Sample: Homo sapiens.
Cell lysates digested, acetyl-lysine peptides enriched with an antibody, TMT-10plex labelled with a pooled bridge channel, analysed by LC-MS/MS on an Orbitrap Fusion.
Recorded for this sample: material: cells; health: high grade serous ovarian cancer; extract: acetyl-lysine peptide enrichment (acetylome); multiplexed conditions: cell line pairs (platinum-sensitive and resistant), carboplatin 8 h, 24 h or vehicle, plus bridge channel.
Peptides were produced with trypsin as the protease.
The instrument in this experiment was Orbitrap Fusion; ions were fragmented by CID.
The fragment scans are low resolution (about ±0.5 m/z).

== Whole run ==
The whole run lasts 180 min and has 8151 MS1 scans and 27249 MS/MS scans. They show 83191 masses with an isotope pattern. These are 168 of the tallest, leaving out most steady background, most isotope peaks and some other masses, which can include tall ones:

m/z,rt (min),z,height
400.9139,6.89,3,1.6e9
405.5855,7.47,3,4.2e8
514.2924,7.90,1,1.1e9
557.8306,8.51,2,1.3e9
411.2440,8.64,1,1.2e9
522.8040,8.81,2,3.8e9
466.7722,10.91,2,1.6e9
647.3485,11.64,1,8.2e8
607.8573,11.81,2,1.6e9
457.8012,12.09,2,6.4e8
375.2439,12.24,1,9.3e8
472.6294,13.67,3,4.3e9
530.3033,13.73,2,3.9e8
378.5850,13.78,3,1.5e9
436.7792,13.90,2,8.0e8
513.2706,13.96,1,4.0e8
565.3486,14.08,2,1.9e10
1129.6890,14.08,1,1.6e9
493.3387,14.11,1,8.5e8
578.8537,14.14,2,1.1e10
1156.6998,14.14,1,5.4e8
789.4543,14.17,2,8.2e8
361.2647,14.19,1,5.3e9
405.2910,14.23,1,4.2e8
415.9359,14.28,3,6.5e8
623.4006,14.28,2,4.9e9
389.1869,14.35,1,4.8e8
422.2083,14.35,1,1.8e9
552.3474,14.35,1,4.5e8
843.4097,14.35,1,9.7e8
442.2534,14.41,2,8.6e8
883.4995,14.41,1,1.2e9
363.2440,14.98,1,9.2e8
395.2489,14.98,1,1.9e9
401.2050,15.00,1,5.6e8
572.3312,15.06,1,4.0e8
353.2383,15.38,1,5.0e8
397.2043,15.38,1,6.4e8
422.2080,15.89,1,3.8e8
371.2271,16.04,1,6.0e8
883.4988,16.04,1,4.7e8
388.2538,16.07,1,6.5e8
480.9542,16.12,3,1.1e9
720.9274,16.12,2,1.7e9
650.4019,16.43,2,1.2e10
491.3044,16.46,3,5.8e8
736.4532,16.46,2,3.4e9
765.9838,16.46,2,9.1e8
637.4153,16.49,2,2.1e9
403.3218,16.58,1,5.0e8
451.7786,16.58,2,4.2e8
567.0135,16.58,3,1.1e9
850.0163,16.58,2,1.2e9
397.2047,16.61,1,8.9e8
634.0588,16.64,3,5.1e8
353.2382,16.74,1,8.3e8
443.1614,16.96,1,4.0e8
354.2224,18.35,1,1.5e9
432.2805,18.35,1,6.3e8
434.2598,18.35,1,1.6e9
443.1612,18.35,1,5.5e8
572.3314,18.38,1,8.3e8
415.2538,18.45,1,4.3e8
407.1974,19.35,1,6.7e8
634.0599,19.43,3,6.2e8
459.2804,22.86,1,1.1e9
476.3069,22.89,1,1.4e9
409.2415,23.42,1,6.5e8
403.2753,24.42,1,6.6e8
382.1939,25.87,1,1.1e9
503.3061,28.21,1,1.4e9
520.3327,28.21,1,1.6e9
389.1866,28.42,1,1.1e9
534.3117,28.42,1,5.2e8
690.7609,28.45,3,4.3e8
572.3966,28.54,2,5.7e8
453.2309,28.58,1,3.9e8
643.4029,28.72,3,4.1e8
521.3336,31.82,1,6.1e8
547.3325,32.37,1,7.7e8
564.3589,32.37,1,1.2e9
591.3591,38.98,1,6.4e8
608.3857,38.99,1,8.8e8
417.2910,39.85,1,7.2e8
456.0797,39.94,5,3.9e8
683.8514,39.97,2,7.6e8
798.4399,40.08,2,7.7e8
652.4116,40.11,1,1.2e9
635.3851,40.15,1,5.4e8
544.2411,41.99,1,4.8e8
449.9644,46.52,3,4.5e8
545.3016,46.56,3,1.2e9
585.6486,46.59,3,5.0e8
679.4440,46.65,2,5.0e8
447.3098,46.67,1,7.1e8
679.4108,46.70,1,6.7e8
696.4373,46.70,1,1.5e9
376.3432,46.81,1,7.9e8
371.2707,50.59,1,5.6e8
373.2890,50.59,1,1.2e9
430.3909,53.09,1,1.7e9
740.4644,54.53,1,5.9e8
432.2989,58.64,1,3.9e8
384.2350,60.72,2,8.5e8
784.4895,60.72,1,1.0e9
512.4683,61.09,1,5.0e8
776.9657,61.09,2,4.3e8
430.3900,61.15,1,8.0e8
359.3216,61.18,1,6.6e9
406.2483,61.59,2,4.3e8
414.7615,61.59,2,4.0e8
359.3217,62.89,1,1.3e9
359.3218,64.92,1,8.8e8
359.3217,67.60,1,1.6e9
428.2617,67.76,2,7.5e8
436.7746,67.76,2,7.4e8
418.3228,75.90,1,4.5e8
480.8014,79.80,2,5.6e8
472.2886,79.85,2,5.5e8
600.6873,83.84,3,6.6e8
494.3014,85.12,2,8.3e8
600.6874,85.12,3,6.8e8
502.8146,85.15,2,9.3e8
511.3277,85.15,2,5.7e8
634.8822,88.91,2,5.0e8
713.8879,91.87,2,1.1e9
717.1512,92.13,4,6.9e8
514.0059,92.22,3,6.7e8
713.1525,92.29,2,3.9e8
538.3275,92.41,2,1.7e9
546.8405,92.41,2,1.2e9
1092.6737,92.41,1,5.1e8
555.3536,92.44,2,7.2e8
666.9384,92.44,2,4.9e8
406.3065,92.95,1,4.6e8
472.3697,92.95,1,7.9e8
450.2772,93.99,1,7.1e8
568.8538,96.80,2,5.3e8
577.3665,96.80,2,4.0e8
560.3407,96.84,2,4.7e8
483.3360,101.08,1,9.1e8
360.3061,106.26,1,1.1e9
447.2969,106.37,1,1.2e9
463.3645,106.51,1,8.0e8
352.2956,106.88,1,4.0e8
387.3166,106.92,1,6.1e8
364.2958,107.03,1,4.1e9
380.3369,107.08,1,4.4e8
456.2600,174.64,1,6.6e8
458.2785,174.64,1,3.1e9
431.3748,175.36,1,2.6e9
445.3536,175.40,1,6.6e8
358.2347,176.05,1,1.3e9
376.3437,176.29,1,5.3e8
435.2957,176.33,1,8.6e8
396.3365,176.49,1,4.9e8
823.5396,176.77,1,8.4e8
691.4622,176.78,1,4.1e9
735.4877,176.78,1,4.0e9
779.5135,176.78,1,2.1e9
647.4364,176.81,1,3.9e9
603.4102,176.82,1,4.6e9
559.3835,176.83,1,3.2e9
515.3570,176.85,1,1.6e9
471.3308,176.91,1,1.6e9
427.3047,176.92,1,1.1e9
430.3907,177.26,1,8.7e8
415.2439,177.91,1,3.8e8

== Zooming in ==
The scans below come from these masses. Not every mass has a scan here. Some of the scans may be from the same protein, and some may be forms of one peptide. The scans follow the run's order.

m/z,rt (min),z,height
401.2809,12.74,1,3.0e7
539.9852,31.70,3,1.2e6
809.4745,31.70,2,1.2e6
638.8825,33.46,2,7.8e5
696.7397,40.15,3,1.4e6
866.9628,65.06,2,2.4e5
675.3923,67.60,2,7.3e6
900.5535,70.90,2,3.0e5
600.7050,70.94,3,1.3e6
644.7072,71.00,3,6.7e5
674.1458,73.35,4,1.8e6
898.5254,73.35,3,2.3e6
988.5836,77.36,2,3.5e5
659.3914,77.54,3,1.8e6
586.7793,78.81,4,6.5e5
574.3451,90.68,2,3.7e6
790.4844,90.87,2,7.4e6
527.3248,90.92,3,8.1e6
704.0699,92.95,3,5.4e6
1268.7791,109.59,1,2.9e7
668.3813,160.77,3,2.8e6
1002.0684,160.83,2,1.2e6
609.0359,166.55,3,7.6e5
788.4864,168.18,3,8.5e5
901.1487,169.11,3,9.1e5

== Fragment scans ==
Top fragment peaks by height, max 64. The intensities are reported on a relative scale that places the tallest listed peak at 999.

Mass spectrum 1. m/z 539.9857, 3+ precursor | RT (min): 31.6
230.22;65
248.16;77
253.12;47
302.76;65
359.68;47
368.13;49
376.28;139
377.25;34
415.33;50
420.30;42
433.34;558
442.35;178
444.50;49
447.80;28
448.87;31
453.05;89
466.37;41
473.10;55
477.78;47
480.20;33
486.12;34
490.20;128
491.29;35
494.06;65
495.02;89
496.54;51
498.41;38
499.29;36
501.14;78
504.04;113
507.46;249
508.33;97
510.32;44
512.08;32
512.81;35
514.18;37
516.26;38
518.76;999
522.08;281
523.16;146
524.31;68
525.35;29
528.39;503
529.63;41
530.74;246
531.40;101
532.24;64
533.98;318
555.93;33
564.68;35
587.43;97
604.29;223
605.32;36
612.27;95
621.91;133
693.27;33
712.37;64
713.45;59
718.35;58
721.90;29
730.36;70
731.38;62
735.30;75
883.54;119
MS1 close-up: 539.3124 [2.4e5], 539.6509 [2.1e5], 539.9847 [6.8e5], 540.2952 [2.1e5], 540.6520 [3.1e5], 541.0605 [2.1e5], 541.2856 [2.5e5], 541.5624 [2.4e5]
Peptide call: (tmt)-LTPATK(ac)MNNK(tmt) (confidence 0.99)
From: AT-rich interactive domain-containing protein 1A (ARID1A, O14497)
Interpreted peaks: [(433.34, "b6-H2O^2"), (533.98, "prec-H2O^3"), (530.74, "y7-NH3^2 or y7-H2O^2"), (604.29, "y3"), (442.35, "b6^2"), (376.28, "y1"), (621.91, "b9^2"), (490.20, "y2"), (883.54, "b6"), (504.04, "y6^2"), (612.27, "b4"), (453.05, "y5^2"), (735.30, "y4"), (605.32, "y3 M+1"), (491.29, "y2 M+1"), (377.25, "y1 M+1")]

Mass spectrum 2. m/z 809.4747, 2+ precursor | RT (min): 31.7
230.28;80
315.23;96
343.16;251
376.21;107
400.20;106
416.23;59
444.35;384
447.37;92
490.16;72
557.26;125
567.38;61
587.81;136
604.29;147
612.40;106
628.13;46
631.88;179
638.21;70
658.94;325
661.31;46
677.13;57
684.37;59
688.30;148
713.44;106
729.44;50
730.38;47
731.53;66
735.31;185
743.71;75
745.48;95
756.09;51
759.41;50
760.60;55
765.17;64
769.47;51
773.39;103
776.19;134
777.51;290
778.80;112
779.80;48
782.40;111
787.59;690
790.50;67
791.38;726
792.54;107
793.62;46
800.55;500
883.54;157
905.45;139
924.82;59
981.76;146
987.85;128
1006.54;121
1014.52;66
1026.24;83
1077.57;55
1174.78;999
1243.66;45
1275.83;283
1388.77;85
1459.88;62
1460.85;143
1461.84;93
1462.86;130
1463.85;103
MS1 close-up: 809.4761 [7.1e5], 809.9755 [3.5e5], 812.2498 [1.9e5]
Same neutral mass as scan 1, in a different charge state and at about the same time. Recurring here: scan 1's b4, b6, y1, y2, y3 and y4.
Peptide call: (tmt)-LTPATK(ac)MNNK(tmt) (confidence 0.99)
From: AT-rich interactive domain-containing protein 1A (ARID1A, O14497)
Interpreted peaks: [(1174.78, "y8"), (800.55, "prec-H2O^2"), (444.35, "b2"), (1275.83, "y9"), (343.16, "b1"), (735.31, "y4"), (883.54, "b6"), (604.29, "y3"), (905.45, "y5"), (587.81, "y8^2"), (1006.54, "y6"), (376.21, "y1"), (713.44, "b5"), (612.40, "b4"), (315.23, "a1"), (490.16, "y2"), (638.21, "y9^2"), (1014.52, "b7"), (416.23, "a2"), (1077.57, "y7")]

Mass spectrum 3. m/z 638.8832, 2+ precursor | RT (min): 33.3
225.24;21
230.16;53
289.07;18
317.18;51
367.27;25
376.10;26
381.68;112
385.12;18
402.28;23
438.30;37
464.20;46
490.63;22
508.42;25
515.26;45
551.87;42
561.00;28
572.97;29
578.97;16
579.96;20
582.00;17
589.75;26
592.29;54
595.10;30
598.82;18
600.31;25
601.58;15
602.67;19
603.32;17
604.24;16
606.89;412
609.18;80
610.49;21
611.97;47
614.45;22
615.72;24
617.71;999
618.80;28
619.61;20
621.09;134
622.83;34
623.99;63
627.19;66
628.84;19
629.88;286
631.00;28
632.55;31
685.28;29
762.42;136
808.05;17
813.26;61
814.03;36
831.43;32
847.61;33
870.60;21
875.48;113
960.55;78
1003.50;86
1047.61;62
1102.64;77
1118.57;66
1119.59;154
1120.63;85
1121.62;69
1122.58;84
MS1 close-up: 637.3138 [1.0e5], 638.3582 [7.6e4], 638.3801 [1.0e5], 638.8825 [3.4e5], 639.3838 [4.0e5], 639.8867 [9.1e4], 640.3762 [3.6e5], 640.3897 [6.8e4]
Peptide call: (tmt)-SFQK(ac)IQVR (confidence 0.99)
From: Small ribosomal subunit protein eS7 (RPS7, P62081)
Interpreted peaks: [(629.88, "prec-H2O^2"), (762.42, "b4"), (875.48, "b5"), (381.68, "b4^2"), (1003.50, "b6"), (960.55, "y7"), (1102.64, "b7"), (592.29, "b3"), (317.18, "b1"), (464.20, "b2"), (515.26, "y4"), (402.28, "y3")]

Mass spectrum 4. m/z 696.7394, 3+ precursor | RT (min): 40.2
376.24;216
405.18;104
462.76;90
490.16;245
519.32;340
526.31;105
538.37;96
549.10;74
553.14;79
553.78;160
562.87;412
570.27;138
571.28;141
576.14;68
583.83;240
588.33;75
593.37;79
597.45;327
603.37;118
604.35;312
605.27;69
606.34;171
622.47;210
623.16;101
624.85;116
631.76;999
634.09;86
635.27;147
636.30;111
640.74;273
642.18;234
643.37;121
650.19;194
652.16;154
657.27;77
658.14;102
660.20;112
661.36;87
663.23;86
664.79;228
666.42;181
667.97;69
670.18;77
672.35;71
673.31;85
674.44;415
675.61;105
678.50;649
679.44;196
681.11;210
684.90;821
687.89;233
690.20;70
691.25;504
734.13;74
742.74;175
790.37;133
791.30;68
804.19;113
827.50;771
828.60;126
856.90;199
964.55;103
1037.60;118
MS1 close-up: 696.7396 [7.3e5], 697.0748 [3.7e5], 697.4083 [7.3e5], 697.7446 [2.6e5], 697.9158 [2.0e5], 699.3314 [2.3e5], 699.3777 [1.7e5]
Peptide call: (tmt)-QLVSK(ac)PLSSSVSNNK(tmt) (confidence 0.99)
From: YTH domain-containing protein 1 (YTHDC1, Q96MU7)
Interpreted peaks: [(631.76, "y10^2"), (827.50, "b5"), (562.87, "b8^2"), (519.32, "b7^2"), (597.45, "b9-H2O^2"), (604.35, "y3"), (490.16, "y2"), (376.24, "y1"), (856.90, "b14^2"), (650.19, "b10^2"), (606.34, "b9^2"), (570.27, "b3"), (790.37, "y5"), (828.60, "b5 M+1"), (1037.60, "b7"), (526.31, "y8^2"), (964.55, "y7"), (462.76, "b6^2"), (673.31, "y4-H2O"), (657.27, "b4"), (734.13, "b12-H2O^2"), (605.27, "y3 M+1"), (791.30, "y5 M+1")]

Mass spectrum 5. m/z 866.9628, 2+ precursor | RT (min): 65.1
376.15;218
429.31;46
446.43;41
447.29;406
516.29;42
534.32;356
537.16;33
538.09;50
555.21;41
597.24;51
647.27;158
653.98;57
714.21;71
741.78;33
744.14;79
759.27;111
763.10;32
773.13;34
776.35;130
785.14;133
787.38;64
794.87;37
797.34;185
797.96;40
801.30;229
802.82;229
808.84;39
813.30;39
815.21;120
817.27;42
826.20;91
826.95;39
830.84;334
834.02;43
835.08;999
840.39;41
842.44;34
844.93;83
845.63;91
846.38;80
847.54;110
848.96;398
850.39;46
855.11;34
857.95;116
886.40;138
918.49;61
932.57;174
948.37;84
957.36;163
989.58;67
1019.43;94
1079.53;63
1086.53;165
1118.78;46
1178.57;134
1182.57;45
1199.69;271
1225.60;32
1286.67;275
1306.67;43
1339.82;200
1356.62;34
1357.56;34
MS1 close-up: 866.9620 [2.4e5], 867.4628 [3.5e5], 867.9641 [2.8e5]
Peptide call: (ac)-SEK(ac)SVEAAAELSAK(tmt) (confidence 0.99)
From: Parathymosin (PTMS, P20962)
Interpreted peaks: [(447.29, "y2"), (534.32, "y3"), (1286.67, "b12"), (1199.69, "b11 or y10-H2O"), (802.82, "y13^2"), (376.15, "y1"), (797.34, "b7-H2O"), (1086.53, "b10"), (957.36, "b9"), (647.27, "y4"), (886.40, "b8"), (776.35, "y5"), (815.21, "b7"), (857.95, "prec-H2O^2"), (847.54, "y6"), (744.14, "b6"), (989.58, "y8"), (787.38, "a7"), (918.49, "y7"), (597.24, "b5-H2O"), (1118.78, "y9"), (1182.57, "b11-NH3")]

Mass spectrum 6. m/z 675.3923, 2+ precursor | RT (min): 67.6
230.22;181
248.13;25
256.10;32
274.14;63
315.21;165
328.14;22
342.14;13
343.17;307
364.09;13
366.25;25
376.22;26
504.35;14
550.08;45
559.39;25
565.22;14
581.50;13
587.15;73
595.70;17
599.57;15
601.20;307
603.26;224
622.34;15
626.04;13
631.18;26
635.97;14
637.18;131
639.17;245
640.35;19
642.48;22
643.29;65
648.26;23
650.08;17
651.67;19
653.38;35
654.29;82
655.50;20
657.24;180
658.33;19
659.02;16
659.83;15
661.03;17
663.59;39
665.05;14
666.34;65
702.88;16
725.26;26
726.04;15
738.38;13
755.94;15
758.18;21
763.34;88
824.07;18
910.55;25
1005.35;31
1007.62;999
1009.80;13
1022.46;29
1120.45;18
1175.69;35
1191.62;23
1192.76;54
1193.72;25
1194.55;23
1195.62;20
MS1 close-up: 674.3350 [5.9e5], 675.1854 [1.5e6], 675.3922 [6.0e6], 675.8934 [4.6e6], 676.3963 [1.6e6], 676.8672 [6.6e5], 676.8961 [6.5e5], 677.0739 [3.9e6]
Peptide call: (tmt)-LPFPTGYK(ac)R (confidence 0.99)
From: Protein SPT2 homolog (SPTY2D1, Q68D10)
Interpreted peaks: [(1007.62, "y8"), (343.17, "b1"), (315.21, "a1"), (763.34, "y6"), (587.15, "b3"), (1175.69, "b8"), (1005.35, "b7"), (910.55, "y7"), (559.39, "a3"), (648.26, "y5-H2O"), (328.14, "y2-NH3")]

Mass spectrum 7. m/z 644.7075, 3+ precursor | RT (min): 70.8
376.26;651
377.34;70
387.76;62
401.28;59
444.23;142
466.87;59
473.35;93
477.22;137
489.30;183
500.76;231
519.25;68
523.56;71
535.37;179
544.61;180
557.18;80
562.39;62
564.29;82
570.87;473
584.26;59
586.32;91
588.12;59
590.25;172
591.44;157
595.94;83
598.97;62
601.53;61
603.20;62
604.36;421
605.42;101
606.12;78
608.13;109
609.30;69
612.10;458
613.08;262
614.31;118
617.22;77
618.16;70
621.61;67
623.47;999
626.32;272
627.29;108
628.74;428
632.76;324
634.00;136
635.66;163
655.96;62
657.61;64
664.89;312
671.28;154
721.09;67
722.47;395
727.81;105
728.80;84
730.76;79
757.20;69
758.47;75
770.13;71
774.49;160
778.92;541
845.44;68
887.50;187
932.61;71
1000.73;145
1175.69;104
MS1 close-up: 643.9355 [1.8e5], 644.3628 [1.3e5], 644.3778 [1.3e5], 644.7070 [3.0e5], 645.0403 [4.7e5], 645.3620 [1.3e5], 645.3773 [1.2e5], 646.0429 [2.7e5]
Peptide call: (tmt)-SVEAAAELSAK(ac)DLK(tmt) (confidence 0.99)
From: Parathymosin (PTMS, P20962)
Interpreted peaks: [(623.47, "y9^2"), (376.26, "y1"), (778.92, "b13^2"), (570.87, "b10-H2O^2"), (604.36, "y3"), (722.47, "b12^2"), (664.89, "b11^2"), (500.76, "b8^2"), (887.50, "b7"), (489.30, "y2"), (544.61, "b9^2"), (535.37, "b9-H2O^2"), (774.49, "y4"), (444.23, "b7^2"), (605.42, "y3 M+1"), (586.32, "y3-H2O"), (758.47, "b6"), (523.56, "y7^2"), (932.61, "y6"), (377.34, "y1 M+1"), (845.44, "y5"), (387.76, "y4^2"), (655.96, "b11-H2O^2"), (466.87, "y6^2"), (588.12, "y8^2")]

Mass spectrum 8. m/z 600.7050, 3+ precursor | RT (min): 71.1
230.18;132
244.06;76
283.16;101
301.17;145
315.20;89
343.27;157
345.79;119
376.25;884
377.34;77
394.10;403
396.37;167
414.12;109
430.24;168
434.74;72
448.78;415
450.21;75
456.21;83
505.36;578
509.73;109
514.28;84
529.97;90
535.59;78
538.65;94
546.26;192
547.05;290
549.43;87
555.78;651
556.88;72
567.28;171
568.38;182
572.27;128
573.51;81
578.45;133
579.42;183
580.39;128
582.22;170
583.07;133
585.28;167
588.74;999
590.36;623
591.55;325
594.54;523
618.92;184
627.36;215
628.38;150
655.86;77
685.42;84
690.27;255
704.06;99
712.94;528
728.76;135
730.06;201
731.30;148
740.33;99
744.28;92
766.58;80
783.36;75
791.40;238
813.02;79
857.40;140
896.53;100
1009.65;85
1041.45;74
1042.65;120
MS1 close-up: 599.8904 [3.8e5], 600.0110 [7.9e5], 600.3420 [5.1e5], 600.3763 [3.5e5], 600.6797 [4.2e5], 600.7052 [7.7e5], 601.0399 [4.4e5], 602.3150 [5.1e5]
Peptide call: (tmt)-SALAPNLLTSGK(ac)K(tmt) (confidence 0.99)
From: DNA-directed RNA polymerase I subunit RPA34 (POLR1G, O15446)
Interpreted peaks: [(376.25, "y1"), (555.78, "b9^2"), (590.36, "b10-H2O^2"), (505.36, "b8^2"), (712.94, "b12^2"), (594.54, "prec-H2O^3"), (448.78, "b7^2"), (690.27, "y4"), (791.40, "y5"), (546.26, "y2"), (618.92, "b11-H2O^2"), (396.37, "y5^2"), (585.28, "y3-H2O"), (572.27, "b4"), (345.79, "y4^2"), (509.73, "y7^2"), (896.53, "b7"), (704.06, "b12-H2O^2"), (1009.65, "b8"), (377.34, "y1 M+1"), (783.36, "b6")]

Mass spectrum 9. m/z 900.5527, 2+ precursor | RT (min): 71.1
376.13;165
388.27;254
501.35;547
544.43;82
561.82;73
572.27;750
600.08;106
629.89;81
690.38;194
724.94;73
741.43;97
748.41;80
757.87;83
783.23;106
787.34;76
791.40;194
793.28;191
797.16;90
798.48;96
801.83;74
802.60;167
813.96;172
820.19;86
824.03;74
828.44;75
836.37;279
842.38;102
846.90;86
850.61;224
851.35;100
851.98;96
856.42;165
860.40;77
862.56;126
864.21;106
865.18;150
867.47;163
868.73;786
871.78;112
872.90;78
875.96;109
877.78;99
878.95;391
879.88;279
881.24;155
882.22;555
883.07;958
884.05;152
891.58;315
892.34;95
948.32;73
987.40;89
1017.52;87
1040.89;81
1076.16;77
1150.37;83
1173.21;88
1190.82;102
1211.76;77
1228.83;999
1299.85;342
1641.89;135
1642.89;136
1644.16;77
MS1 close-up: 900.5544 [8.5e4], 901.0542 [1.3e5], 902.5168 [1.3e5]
The same neutral mass as scan 8, in a different charge state and at about the same time. Shared peaks include that scan's b4, y1, y4 and y5.
Peptide call: (tmt)-SALAPNLLTSGK(ac)K(tmt) (confidence 0.98)
From: DNA-directed RNA polymerase I subunit RPA34 (POLR1G, O15446)
Interpreted peaks: [(1228.83, "y9"), (572.27, "b4"), (501.35, "b3"), (1299.85, "y10"), (891.58, "prec-H2O^2"), (388.27, "b2"), (791.40, "y5"), (690.38, "y4"), (376.13, "y1"), (1017.52, "y7"), (544.43, "a4"), (1211.76, "y9-NH3")]

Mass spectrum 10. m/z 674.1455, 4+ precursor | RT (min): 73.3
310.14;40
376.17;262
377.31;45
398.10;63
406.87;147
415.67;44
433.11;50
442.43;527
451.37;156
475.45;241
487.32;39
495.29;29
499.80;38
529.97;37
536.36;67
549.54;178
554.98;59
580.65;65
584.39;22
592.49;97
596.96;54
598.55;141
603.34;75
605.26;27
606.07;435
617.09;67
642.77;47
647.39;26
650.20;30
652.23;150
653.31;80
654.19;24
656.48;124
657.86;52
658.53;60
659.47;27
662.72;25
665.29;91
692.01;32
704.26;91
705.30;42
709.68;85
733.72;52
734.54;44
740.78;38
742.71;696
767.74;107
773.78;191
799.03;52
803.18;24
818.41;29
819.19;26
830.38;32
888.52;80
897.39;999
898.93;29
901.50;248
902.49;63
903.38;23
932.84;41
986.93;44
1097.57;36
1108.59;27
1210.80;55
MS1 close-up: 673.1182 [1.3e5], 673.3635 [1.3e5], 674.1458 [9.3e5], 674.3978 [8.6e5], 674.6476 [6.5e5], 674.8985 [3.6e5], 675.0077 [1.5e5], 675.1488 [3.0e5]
Peptide call: (tmt)-GSLGQGTAPVLPGK(ac)TGPTVTQVK(tmt) (confidence 0.99)
From: Treacle protein (TCOF1, Q13428)
Interpreted peaks: [(897.39, "y15^2"), (742.71, "y12^2"), (606.07, "b11^2"), (376.17, "y1"), (901.50, "b8"), (475.45, "y2"), (549.54, "b10^2"), (451.37, "b8^2"), (598.55, "y15^3"), (767.74, "b14^2"), (592.49, "y15-H2O^3"), (704.26, "y4"), (665.29, "y10^2"), (603.34, "y3"), (902.49, "b8 M+1"), (1210.80, "b11"), (799.03, "y13^2"), (377.31, "y1 M+1"), (705.30, "y4 M+1"), (487.32, "b3"), (1097.57, "b10"), (830.38, "b7"), (818.41, "b15^2")]

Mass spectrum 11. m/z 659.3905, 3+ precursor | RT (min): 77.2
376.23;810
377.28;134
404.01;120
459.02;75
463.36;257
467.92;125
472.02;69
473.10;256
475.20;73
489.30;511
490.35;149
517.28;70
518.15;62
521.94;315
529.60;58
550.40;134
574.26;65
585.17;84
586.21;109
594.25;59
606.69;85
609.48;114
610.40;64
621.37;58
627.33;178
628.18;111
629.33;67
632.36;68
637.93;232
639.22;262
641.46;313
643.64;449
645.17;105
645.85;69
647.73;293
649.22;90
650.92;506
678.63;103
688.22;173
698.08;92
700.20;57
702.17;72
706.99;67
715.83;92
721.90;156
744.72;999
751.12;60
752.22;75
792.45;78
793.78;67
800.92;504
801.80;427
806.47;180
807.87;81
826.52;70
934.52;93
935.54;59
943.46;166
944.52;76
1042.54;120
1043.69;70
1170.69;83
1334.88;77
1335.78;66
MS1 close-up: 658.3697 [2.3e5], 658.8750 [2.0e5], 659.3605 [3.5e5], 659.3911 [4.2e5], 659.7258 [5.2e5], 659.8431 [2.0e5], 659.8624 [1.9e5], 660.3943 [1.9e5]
Peptide call: (tmt)-VAGQDGSVVQFK(ac)IK(tmt) (confidence 0.99)
From: Small ubiquitin-related modifier 2 (SUMO2, P61956) (or a close relative)
Interpreted peaks: [(744.72, "b12^2"), (376.23, "y1"), (489.30, "y2"), (800.92, "b13^2"), (521.94, "b9^2"), (641.46, "y3-H2O"), (639.22, "y9^2"), (463.36, "b8-H2O^2"), (806.47, "y4"), (943.46, "b8"), (490.35, "y2 M+1"), (377.28, "y1 M+1"), (467.92, "y5^2"), (1042.54, "b9"), (404.01, "y4^2"), (586.21, "b10^2"), (934.52, "y5"), (585.17, "b4"), (1170.69, "b10"), (944.52, "b8 M+1"), (1043.69, "b9 M+1"), (517.28, "y6^2"), (935.54, "y5 M+1"), (700.20, "b5")]

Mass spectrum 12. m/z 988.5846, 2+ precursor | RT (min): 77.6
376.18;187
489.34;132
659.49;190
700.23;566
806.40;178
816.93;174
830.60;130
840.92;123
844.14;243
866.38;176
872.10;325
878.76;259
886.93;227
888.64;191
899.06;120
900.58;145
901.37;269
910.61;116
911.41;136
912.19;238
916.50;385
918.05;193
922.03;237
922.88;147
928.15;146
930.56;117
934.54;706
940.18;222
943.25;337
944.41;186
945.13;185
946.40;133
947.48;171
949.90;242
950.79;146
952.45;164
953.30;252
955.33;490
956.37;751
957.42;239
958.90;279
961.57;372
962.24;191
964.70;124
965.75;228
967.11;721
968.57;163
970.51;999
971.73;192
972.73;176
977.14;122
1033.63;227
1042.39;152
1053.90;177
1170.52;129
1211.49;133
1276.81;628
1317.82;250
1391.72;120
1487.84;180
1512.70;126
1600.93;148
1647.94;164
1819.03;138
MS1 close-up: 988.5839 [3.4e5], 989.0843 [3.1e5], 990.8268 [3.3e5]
The same neutral mass as scan 11, at another charge and at about the same time. Recurring here: scan 11's b5, b8, b9, b10, y1, y2, y4 and y5.
Peptide call: (tmt)-VAGQDGSVVQFK(ac)IK(tmt) (confidence 0.99)
From: Small ubiquitin-related modifier 2 (SUMO2, P61956) (or a close relative)
Interpreted peaks: [(934.54, "y5"), (1276.81, "y9"), (700.23, "b5"), (916.50, "y5-H2O"), (943.25, "b8"), (1317.82, "b11"), (1033.63, "y6"), (659.49, "y3"), (376.18, "y1"), (944.41, "b8 M+1"), (1487.84, "b12"), (806.40, "y4"), (1647.94, "y13"), (1042.39, "b9"), (1600.93, "b13"), (489.34, "y2"), (1170.52, "b10"), (1391.72, "y10")]

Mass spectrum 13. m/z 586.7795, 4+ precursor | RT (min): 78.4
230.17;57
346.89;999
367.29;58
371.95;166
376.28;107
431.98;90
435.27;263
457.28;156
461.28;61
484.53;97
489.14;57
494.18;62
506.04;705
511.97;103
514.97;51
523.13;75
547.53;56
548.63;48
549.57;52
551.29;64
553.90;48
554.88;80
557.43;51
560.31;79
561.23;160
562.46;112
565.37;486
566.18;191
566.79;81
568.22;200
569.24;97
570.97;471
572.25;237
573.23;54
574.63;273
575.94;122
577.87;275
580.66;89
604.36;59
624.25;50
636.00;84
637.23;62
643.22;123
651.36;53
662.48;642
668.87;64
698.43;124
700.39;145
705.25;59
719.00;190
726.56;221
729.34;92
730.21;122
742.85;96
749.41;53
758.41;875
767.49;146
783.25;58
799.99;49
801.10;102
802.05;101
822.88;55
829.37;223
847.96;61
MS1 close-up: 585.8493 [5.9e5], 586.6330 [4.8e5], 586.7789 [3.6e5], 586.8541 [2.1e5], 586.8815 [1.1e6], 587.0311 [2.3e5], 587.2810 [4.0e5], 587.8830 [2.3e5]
Peptide call: (tmt)-LNWGEPM(ox)HWHLDMYNR (confidence 0.95)
From: NADH dehydrogenase [ubiquinone] 1 beta subcomplex subunit 8, mitochondrial (NDUFB8, O95169)
Interpreted peaks: [(758.41, "y11^2"), (506.04, "y11^3"), (565.37, "y4-H2O"), (435.27, "y3-NH3"), (829.37, "b5"), (568.22, "y8^2 or y13^3"), (566.18, "y4-H2O M+1"), (457.28, "b2"), (767.49, "b10^2"), (700.39, "b4"), (698.43, "y5"), (643.22, "b3"), (822.88, "y12^2")]

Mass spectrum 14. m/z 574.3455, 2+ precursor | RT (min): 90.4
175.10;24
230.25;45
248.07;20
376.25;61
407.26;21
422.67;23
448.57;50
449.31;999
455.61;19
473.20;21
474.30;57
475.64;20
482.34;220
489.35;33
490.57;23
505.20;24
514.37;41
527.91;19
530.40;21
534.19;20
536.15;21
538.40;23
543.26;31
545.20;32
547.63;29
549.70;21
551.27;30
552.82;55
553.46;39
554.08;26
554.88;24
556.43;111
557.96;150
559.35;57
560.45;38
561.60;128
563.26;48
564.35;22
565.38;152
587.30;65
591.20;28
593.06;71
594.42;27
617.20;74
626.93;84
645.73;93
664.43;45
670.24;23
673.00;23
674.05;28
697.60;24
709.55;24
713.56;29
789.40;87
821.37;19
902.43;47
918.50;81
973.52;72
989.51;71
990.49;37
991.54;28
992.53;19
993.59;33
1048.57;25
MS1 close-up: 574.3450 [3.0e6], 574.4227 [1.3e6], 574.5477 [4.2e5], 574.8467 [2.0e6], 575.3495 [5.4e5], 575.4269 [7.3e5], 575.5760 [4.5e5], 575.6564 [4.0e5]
Peptide call: no confident match

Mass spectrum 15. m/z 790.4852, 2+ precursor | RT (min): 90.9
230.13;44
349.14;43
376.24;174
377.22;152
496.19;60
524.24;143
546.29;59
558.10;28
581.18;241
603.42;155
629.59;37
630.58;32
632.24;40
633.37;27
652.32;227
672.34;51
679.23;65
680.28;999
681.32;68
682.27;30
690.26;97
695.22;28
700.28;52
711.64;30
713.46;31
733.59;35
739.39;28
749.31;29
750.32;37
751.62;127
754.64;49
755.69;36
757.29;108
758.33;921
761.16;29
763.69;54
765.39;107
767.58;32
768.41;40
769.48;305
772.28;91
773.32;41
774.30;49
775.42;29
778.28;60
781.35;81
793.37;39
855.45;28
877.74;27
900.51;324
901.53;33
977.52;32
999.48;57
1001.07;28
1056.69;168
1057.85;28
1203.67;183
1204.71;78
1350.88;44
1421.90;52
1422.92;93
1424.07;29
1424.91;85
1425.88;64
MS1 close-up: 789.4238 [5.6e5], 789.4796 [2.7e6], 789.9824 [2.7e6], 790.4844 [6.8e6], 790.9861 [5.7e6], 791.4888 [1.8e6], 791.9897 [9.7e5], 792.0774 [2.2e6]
Peptide call: (tmt)-FFGVIPSGK(ac)K(tmt) (confidence 0.99)
From: Replication factor C subunit 1 (RFC1, P35251)
Interpreted peaks: [(680.28, "b4"), (900.51, "y6"), (581.18, "b3"), (652.32, "a4"), (1203.67, "y9"), (376.24, "y1"), (1056.69, "y8"), (603.42, "y3"), (524.24, "b2"), (765.39, "a5"), (690.26, "y4"), (781.35, "prec-H2O^2"), (681.32, "b4 M+1"), (496.19, "a2"), (546.29, "y2"), (999.48, "y7"), (672.34, "y4-H2O"), (349.14, "a1"), (793.37, "b5"), (901.53, "y6 M+1"), (977.52, "b7"), (1057.85, "y8 M+1")]

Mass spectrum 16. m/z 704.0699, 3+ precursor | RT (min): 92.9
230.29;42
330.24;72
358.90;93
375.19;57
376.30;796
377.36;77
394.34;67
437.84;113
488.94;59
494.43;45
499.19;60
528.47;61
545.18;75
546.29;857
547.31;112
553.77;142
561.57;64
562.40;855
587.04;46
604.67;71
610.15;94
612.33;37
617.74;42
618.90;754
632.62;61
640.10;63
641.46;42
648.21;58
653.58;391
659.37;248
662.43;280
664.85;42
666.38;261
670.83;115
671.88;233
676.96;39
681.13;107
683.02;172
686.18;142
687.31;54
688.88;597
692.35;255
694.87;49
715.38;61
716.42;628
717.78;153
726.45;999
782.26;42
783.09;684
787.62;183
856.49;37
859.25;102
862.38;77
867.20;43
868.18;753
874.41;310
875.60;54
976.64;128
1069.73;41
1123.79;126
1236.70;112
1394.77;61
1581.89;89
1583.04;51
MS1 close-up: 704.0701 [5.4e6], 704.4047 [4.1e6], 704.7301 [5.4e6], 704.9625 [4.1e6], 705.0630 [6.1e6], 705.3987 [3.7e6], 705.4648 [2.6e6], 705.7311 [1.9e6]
Peptide call: (tmt)-DYSAPVNFISAGLK(ac)K(tmt) (confidence 0.99)
From: Tuftelin-interacting protein 11 (TFIP11, Q9UBB9)
Interpreted peaks: [(726.45, "b12^2"), (546.29, "y2"), (562.40, "b8^2"), (376.30, "y1"), (618.90, "b9^2"), (868.18, "b14^2"), (783.09, "b13^2"), (716.42, "y4"), (688.88, "b11-H2O^2"), (653.58, "b10-H2O^2"), (874.41, "y6"), (662.43, "b10^2"), (666.38, "b4"), (659.37, "y3"), (787.62, "y5"), (553.77, "b8-H2O^2 or b8-NH3^2"), (976.64, "b7"), (1123.79, "b8"), (437.84, "y6^2"), (547.31, "y2 M+1"), (1236.70, "b9"), (859.25, "b14-H2O^2"), (610.15, "b9-H2O^2"), (358.90, "y4^2"), (862.38, "b6"), (377.36, "y1 M+1"), (394.34, "y5^2"), (528.47, "y2-H2O"), (1394.77, "b11"), (488.94, "b7^2"), (648.21, "b4-H2O"), (875.60, "y6 M+1"), (494.43, "y7^2"), (641.46, "y3-H2O"), (856.49, "y6-H2O")]

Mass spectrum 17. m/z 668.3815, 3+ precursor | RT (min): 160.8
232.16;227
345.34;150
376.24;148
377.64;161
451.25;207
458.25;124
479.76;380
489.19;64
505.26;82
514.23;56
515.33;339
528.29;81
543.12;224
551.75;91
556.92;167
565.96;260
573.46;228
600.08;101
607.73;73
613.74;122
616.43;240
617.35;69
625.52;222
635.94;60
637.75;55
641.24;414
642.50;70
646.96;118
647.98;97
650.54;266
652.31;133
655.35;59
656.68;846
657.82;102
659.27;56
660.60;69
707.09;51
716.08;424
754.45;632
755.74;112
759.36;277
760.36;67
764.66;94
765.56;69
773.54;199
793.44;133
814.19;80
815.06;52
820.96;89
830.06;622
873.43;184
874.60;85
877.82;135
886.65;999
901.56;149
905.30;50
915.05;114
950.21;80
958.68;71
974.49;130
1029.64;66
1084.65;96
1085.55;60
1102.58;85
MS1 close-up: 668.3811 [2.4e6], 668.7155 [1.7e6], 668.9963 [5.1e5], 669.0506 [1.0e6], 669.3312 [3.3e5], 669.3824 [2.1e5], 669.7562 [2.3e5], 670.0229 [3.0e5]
Peptide call: (tmt)-GQLLIFGATNWDLIGR (confidence 0.99)
From: Protein RCC2 (RCC2, Q9P258)
Interpreted peaks: [(886.65, "b14^2"), (754.45, "b5"), (830.06, "b13^2"), (716.08, "b11^2"), (515.33, "b8^2"), (759.36, "y6"), (565.96, "b9^2"), (616.43, "y11-H2O^2"), (573.46, "y5"), (232.16, "y2"), (625.52, "y11^2"), (773.54, "b12^2"), (873.43, "y7"), (556.92, "b9-H2O^2"), (345.34, "y3"), (901.56, "b6"), (974.49, "y8"), (458.25, "y4"), (915.05, "b15^2"), (551.75, "y10^2"), (820.96, "b13-H2O^2"), (1102.58, "y10"), (874.60, "y7 M+1"), (528.29, "b3"), (958.68, "b7"), (760.36, "y6 M+1"), (1029.64, "b8"), (514.23, "y9-H2O^2"), (707.09, "b11-H2O^2")]

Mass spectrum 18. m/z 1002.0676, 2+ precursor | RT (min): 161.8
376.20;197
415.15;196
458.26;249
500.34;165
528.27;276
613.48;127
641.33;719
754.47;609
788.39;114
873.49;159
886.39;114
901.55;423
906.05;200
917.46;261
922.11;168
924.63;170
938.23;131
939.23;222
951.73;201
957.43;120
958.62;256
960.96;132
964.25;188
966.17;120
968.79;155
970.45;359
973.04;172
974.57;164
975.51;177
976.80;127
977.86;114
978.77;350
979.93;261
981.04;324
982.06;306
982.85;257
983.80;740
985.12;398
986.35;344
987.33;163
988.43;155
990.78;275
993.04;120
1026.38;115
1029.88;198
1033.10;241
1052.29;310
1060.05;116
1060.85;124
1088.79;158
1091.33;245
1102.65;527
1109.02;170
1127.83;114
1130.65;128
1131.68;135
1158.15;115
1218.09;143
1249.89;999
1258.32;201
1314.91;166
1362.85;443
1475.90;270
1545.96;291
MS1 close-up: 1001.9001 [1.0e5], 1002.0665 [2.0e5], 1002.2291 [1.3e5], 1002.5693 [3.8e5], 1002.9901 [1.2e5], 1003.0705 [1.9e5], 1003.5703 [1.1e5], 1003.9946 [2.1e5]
The same neutral mass as scan 17, at another charge. Recurring here: that scan's b3, b5, b6, b7, y4, y7, y8 and y10.
Peptide call: (tmt)-GQLLIFGATNWDLIGR (confidence 0.99)
From: Protein RCC2 (RCC2, Q9P258)
Interpreted peaks: [(1249.89, "y11"), (641.33, "b4"), (754.47, "b5"), (1102.65, "y10"), (1362.85, "y12"), (901.55, "b6"), (1545.96, "b12"), (528.27, "b3"), (1475.90, "y13"), (958.62, "b7"), (458.26, "y4"), (415.15, "b2"), (500.34, "a3"), (974.57, "y8"), (873.49, "y7"), (1130.65, "b9"), (613.48, "a4"), (993.04, "prec-H2O^2"), (957.43, "y8-NH3")]

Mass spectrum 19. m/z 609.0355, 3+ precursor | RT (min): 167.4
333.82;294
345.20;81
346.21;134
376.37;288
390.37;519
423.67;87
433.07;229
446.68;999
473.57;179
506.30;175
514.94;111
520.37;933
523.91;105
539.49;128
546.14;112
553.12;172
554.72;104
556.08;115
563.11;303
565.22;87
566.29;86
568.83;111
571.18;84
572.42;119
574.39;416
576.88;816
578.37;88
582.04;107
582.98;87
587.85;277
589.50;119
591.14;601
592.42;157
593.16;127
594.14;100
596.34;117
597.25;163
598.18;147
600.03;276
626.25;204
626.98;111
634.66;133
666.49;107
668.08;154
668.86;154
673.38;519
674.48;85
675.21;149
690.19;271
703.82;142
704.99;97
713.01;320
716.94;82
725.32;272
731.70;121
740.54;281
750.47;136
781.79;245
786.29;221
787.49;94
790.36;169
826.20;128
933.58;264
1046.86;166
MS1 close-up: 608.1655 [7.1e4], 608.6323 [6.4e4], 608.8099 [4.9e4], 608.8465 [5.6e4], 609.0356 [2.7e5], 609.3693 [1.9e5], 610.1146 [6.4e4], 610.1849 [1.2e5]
Peptide call: (tmt)-GEHLLLFLVQTVAR (confidence 0.99)
From: E3 ubiquitin-protein ligase UBR5 (UBR5, O95071)
Interpreted peaks: [(520.37, "b7^2"), (576.88, "b8^2"), (390.37, "b5^2"), (673.38, "y6"), (574.39, "y5"), (333.82, "b4^2"), (933.58, "y8"), (826.20, "b13^2"), (666.49, "b4"), (523.91, "y9^2"), (674.48, "y6 M+1"), (345.20, "y3")]

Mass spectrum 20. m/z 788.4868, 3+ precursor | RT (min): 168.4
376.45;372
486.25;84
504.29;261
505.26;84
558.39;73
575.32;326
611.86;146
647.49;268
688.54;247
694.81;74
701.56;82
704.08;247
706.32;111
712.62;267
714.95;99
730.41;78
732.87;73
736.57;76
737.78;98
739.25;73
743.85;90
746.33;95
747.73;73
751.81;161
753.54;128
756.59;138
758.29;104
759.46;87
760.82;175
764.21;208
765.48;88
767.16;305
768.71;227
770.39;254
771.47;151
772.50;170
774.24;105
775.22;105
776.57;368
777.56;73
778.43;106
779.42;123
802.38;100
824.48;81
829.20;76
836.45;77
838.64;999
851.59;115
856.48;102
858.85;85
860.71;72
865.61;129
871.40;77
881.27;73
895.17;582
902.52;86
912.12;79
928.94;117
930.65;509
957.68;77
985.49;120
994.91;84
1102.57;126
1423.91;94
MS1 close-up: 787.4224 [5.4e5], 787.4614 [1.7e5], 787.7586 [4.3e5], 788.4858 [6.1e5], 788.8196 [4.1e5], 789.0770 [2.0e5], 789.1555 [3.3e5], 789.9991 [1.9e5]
Peptide call: (tmt)-NPASLPLTQAALK(ac)VLAQK(tmt) (confidence 0.90)
From: Treacle protein (TCOF1, Q13428)
Interpreted peaks: [(838.64, "b14^2"), (895.17, "b15^2"), (930.65, "b16^2"), (376.45, "y1"), (575.32, "y3"), (647.49, "b11^2"), (712.62, "b5 or y11-H2O^2"), (504.29, "y2"), (704.08, "b12^2"), (688.54, "y4"), (611.86, "b10^2"), (778.43, "y12^2"), (505.26, "y2 M+1"), (994.91, "b17^2"), (957.68, "y6"), (558.39, "y3-NH3")]

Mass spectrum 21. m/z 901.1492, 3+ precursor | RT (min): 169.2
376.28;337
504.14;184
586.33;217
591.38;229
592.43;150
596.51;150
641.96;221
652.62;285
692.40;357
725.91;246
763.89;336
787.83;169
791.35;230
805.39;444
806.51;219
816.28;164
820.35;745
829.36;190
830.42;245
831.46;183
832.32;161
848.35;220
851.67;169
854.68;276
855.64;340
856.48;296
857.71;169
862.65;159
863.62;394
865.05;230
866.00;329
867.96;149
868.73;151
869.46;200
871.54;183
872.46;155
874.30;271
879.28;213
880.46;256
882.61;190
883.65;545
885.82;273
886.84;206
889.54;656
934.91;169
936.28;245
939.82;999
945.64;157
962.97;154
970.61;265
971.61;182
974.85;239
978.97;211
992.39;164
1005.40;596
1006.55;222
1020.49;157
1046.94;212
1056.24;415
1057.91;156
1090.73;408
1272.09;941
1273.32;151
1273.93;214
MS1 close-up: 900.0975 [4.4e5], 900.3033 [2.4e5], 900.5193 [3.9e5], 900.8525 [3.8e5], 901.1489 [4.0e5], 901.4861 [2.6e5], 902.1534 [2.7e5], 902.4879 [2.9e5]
Peptide call: (tmt)-YAVDDVQYVDEIASVLTSQK(tmt) (confidence 0.90)
From: Xaa-Pro dipeptidase (PEPD, P12955)
Interpreted peaks: [(820.35, "b12^2"), (1005.40, "b16^2"), (805.39, "y5"), (1056.24, "b17^2"), (1090.73, "b18-H2O^2"), (692.40, "y4"), (855.64, "b13^2"), (376.28, "y1"), (763.89, "b11^2"), (591.38, "y3"), (806.51, "y5 M+1"), (504.14, "y2"), (1020.49, "b7")]

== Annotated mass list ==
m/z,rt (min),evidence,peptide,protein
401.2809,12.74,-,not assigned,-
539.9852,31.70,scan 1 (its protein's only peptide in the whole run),(tmt)-LTPATK(ac)MNNK(tmt),ARID1A (rests on one peptide)
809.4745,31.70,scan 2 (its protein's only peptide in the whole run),(tmt)-LTPATK(ac)MNNK(tmt),ARID1A (rests on one peptide)
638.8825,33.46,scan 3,(tmt)-SFQK(ac)IQVR,RPS7
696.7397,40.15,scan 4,(tmt)-QLVSK(ac)PLSSSVSNNK(tmt),YTHDC1
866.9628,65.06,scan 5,(ac)-SEK(ac)SVEAAAELSAK(tmt),PTMS
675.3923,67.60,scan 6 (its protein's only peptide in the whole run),(tmt)-LPFPTGYK(ac)R,SPTY2D1 (rests on one peptide)
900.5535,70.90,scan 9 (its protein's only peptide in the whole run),(tmt)-SALAPNLLTSGK(ac)K(tmt),POLR1G (rests on one peptide)
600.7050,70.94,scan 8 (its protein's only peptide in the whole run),(tmt)-SALAPNLLTSGK(ac)K(tmt),POLR1G (rests on one peptide)
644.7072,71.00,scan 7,(tmt)-SVEAAAELSAK(ac)DLK(tmt),PTMS
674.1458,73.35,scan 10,(tmt)-GSLGQGTAPVLPGK(ac)TGPTVTQVK(tmt),TCOF1
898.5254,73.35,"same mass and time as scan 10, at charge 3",(tmt)-GSLGQGTAPVLPGK(ac)TGPTVTQVK(tmt),TCOF1
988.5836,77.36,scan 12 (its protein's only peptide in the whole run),(tmt)-VAGQDGSVVQFK(ac)IK(tmt),SUMO2 (or a close relative) (rests on one peptide)
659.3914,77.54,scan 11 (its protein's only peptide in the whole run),(tmt)-VAGQDGSVVQFK(ac)IK(tmt),SUMO2 (or a close relative) (rests on one peptide)
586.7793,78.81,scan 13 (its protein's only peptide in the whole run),(tmt)-LNWGEPM(ox)HWHLDMYNR,NDUFB8 (rests on one peptide)
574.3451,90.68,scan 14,not assigned,-
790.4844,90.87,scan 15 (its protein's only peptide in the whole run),(tmt)-FFGVIPSGK(ac)K(tmt),RFC1 (rests on one peptide)
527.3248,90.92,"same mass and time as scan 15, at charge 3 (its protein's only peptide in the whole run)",(tmt)-FFGVIPSGK(ac)K(tmt),RFC1 (rests on one peptide)
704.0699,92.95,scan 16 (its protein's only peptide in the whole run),(tmt)-DYSAPVNFISAGLK(ac)K(tmt),TFIP11 (rests on one peptide)
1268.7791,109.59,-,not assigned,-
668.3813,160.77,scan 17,(tmt)-GQLLIFGATNWDLIGR,RCC2
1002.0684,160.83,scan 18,(tmt)-GQLLIFGATNWDLIGR,RCC2
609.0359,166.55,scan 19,(tmt)-GEHLLLFLVQTVAR,UBR5
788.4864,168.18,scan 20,(tmt)-NPASLPLTQAALK(ac)VLAQK(tmt),TCOF1
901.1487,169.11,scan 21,(tmt)-YAVDDVQYVDEIASVLTSQK(tmt),PEPD

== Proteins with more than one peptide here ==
- Scans 5 and 7: 2 peptides of Parathymosin (PTMS, P20962). These scans cover residues 2-18 of its 102 residues.
- Scans 10 and 20: 2 peptides of Treacle protein (TCOF1, Q13428). These scans cover residues 733-755 and 1066-1083 of its 1488 residues.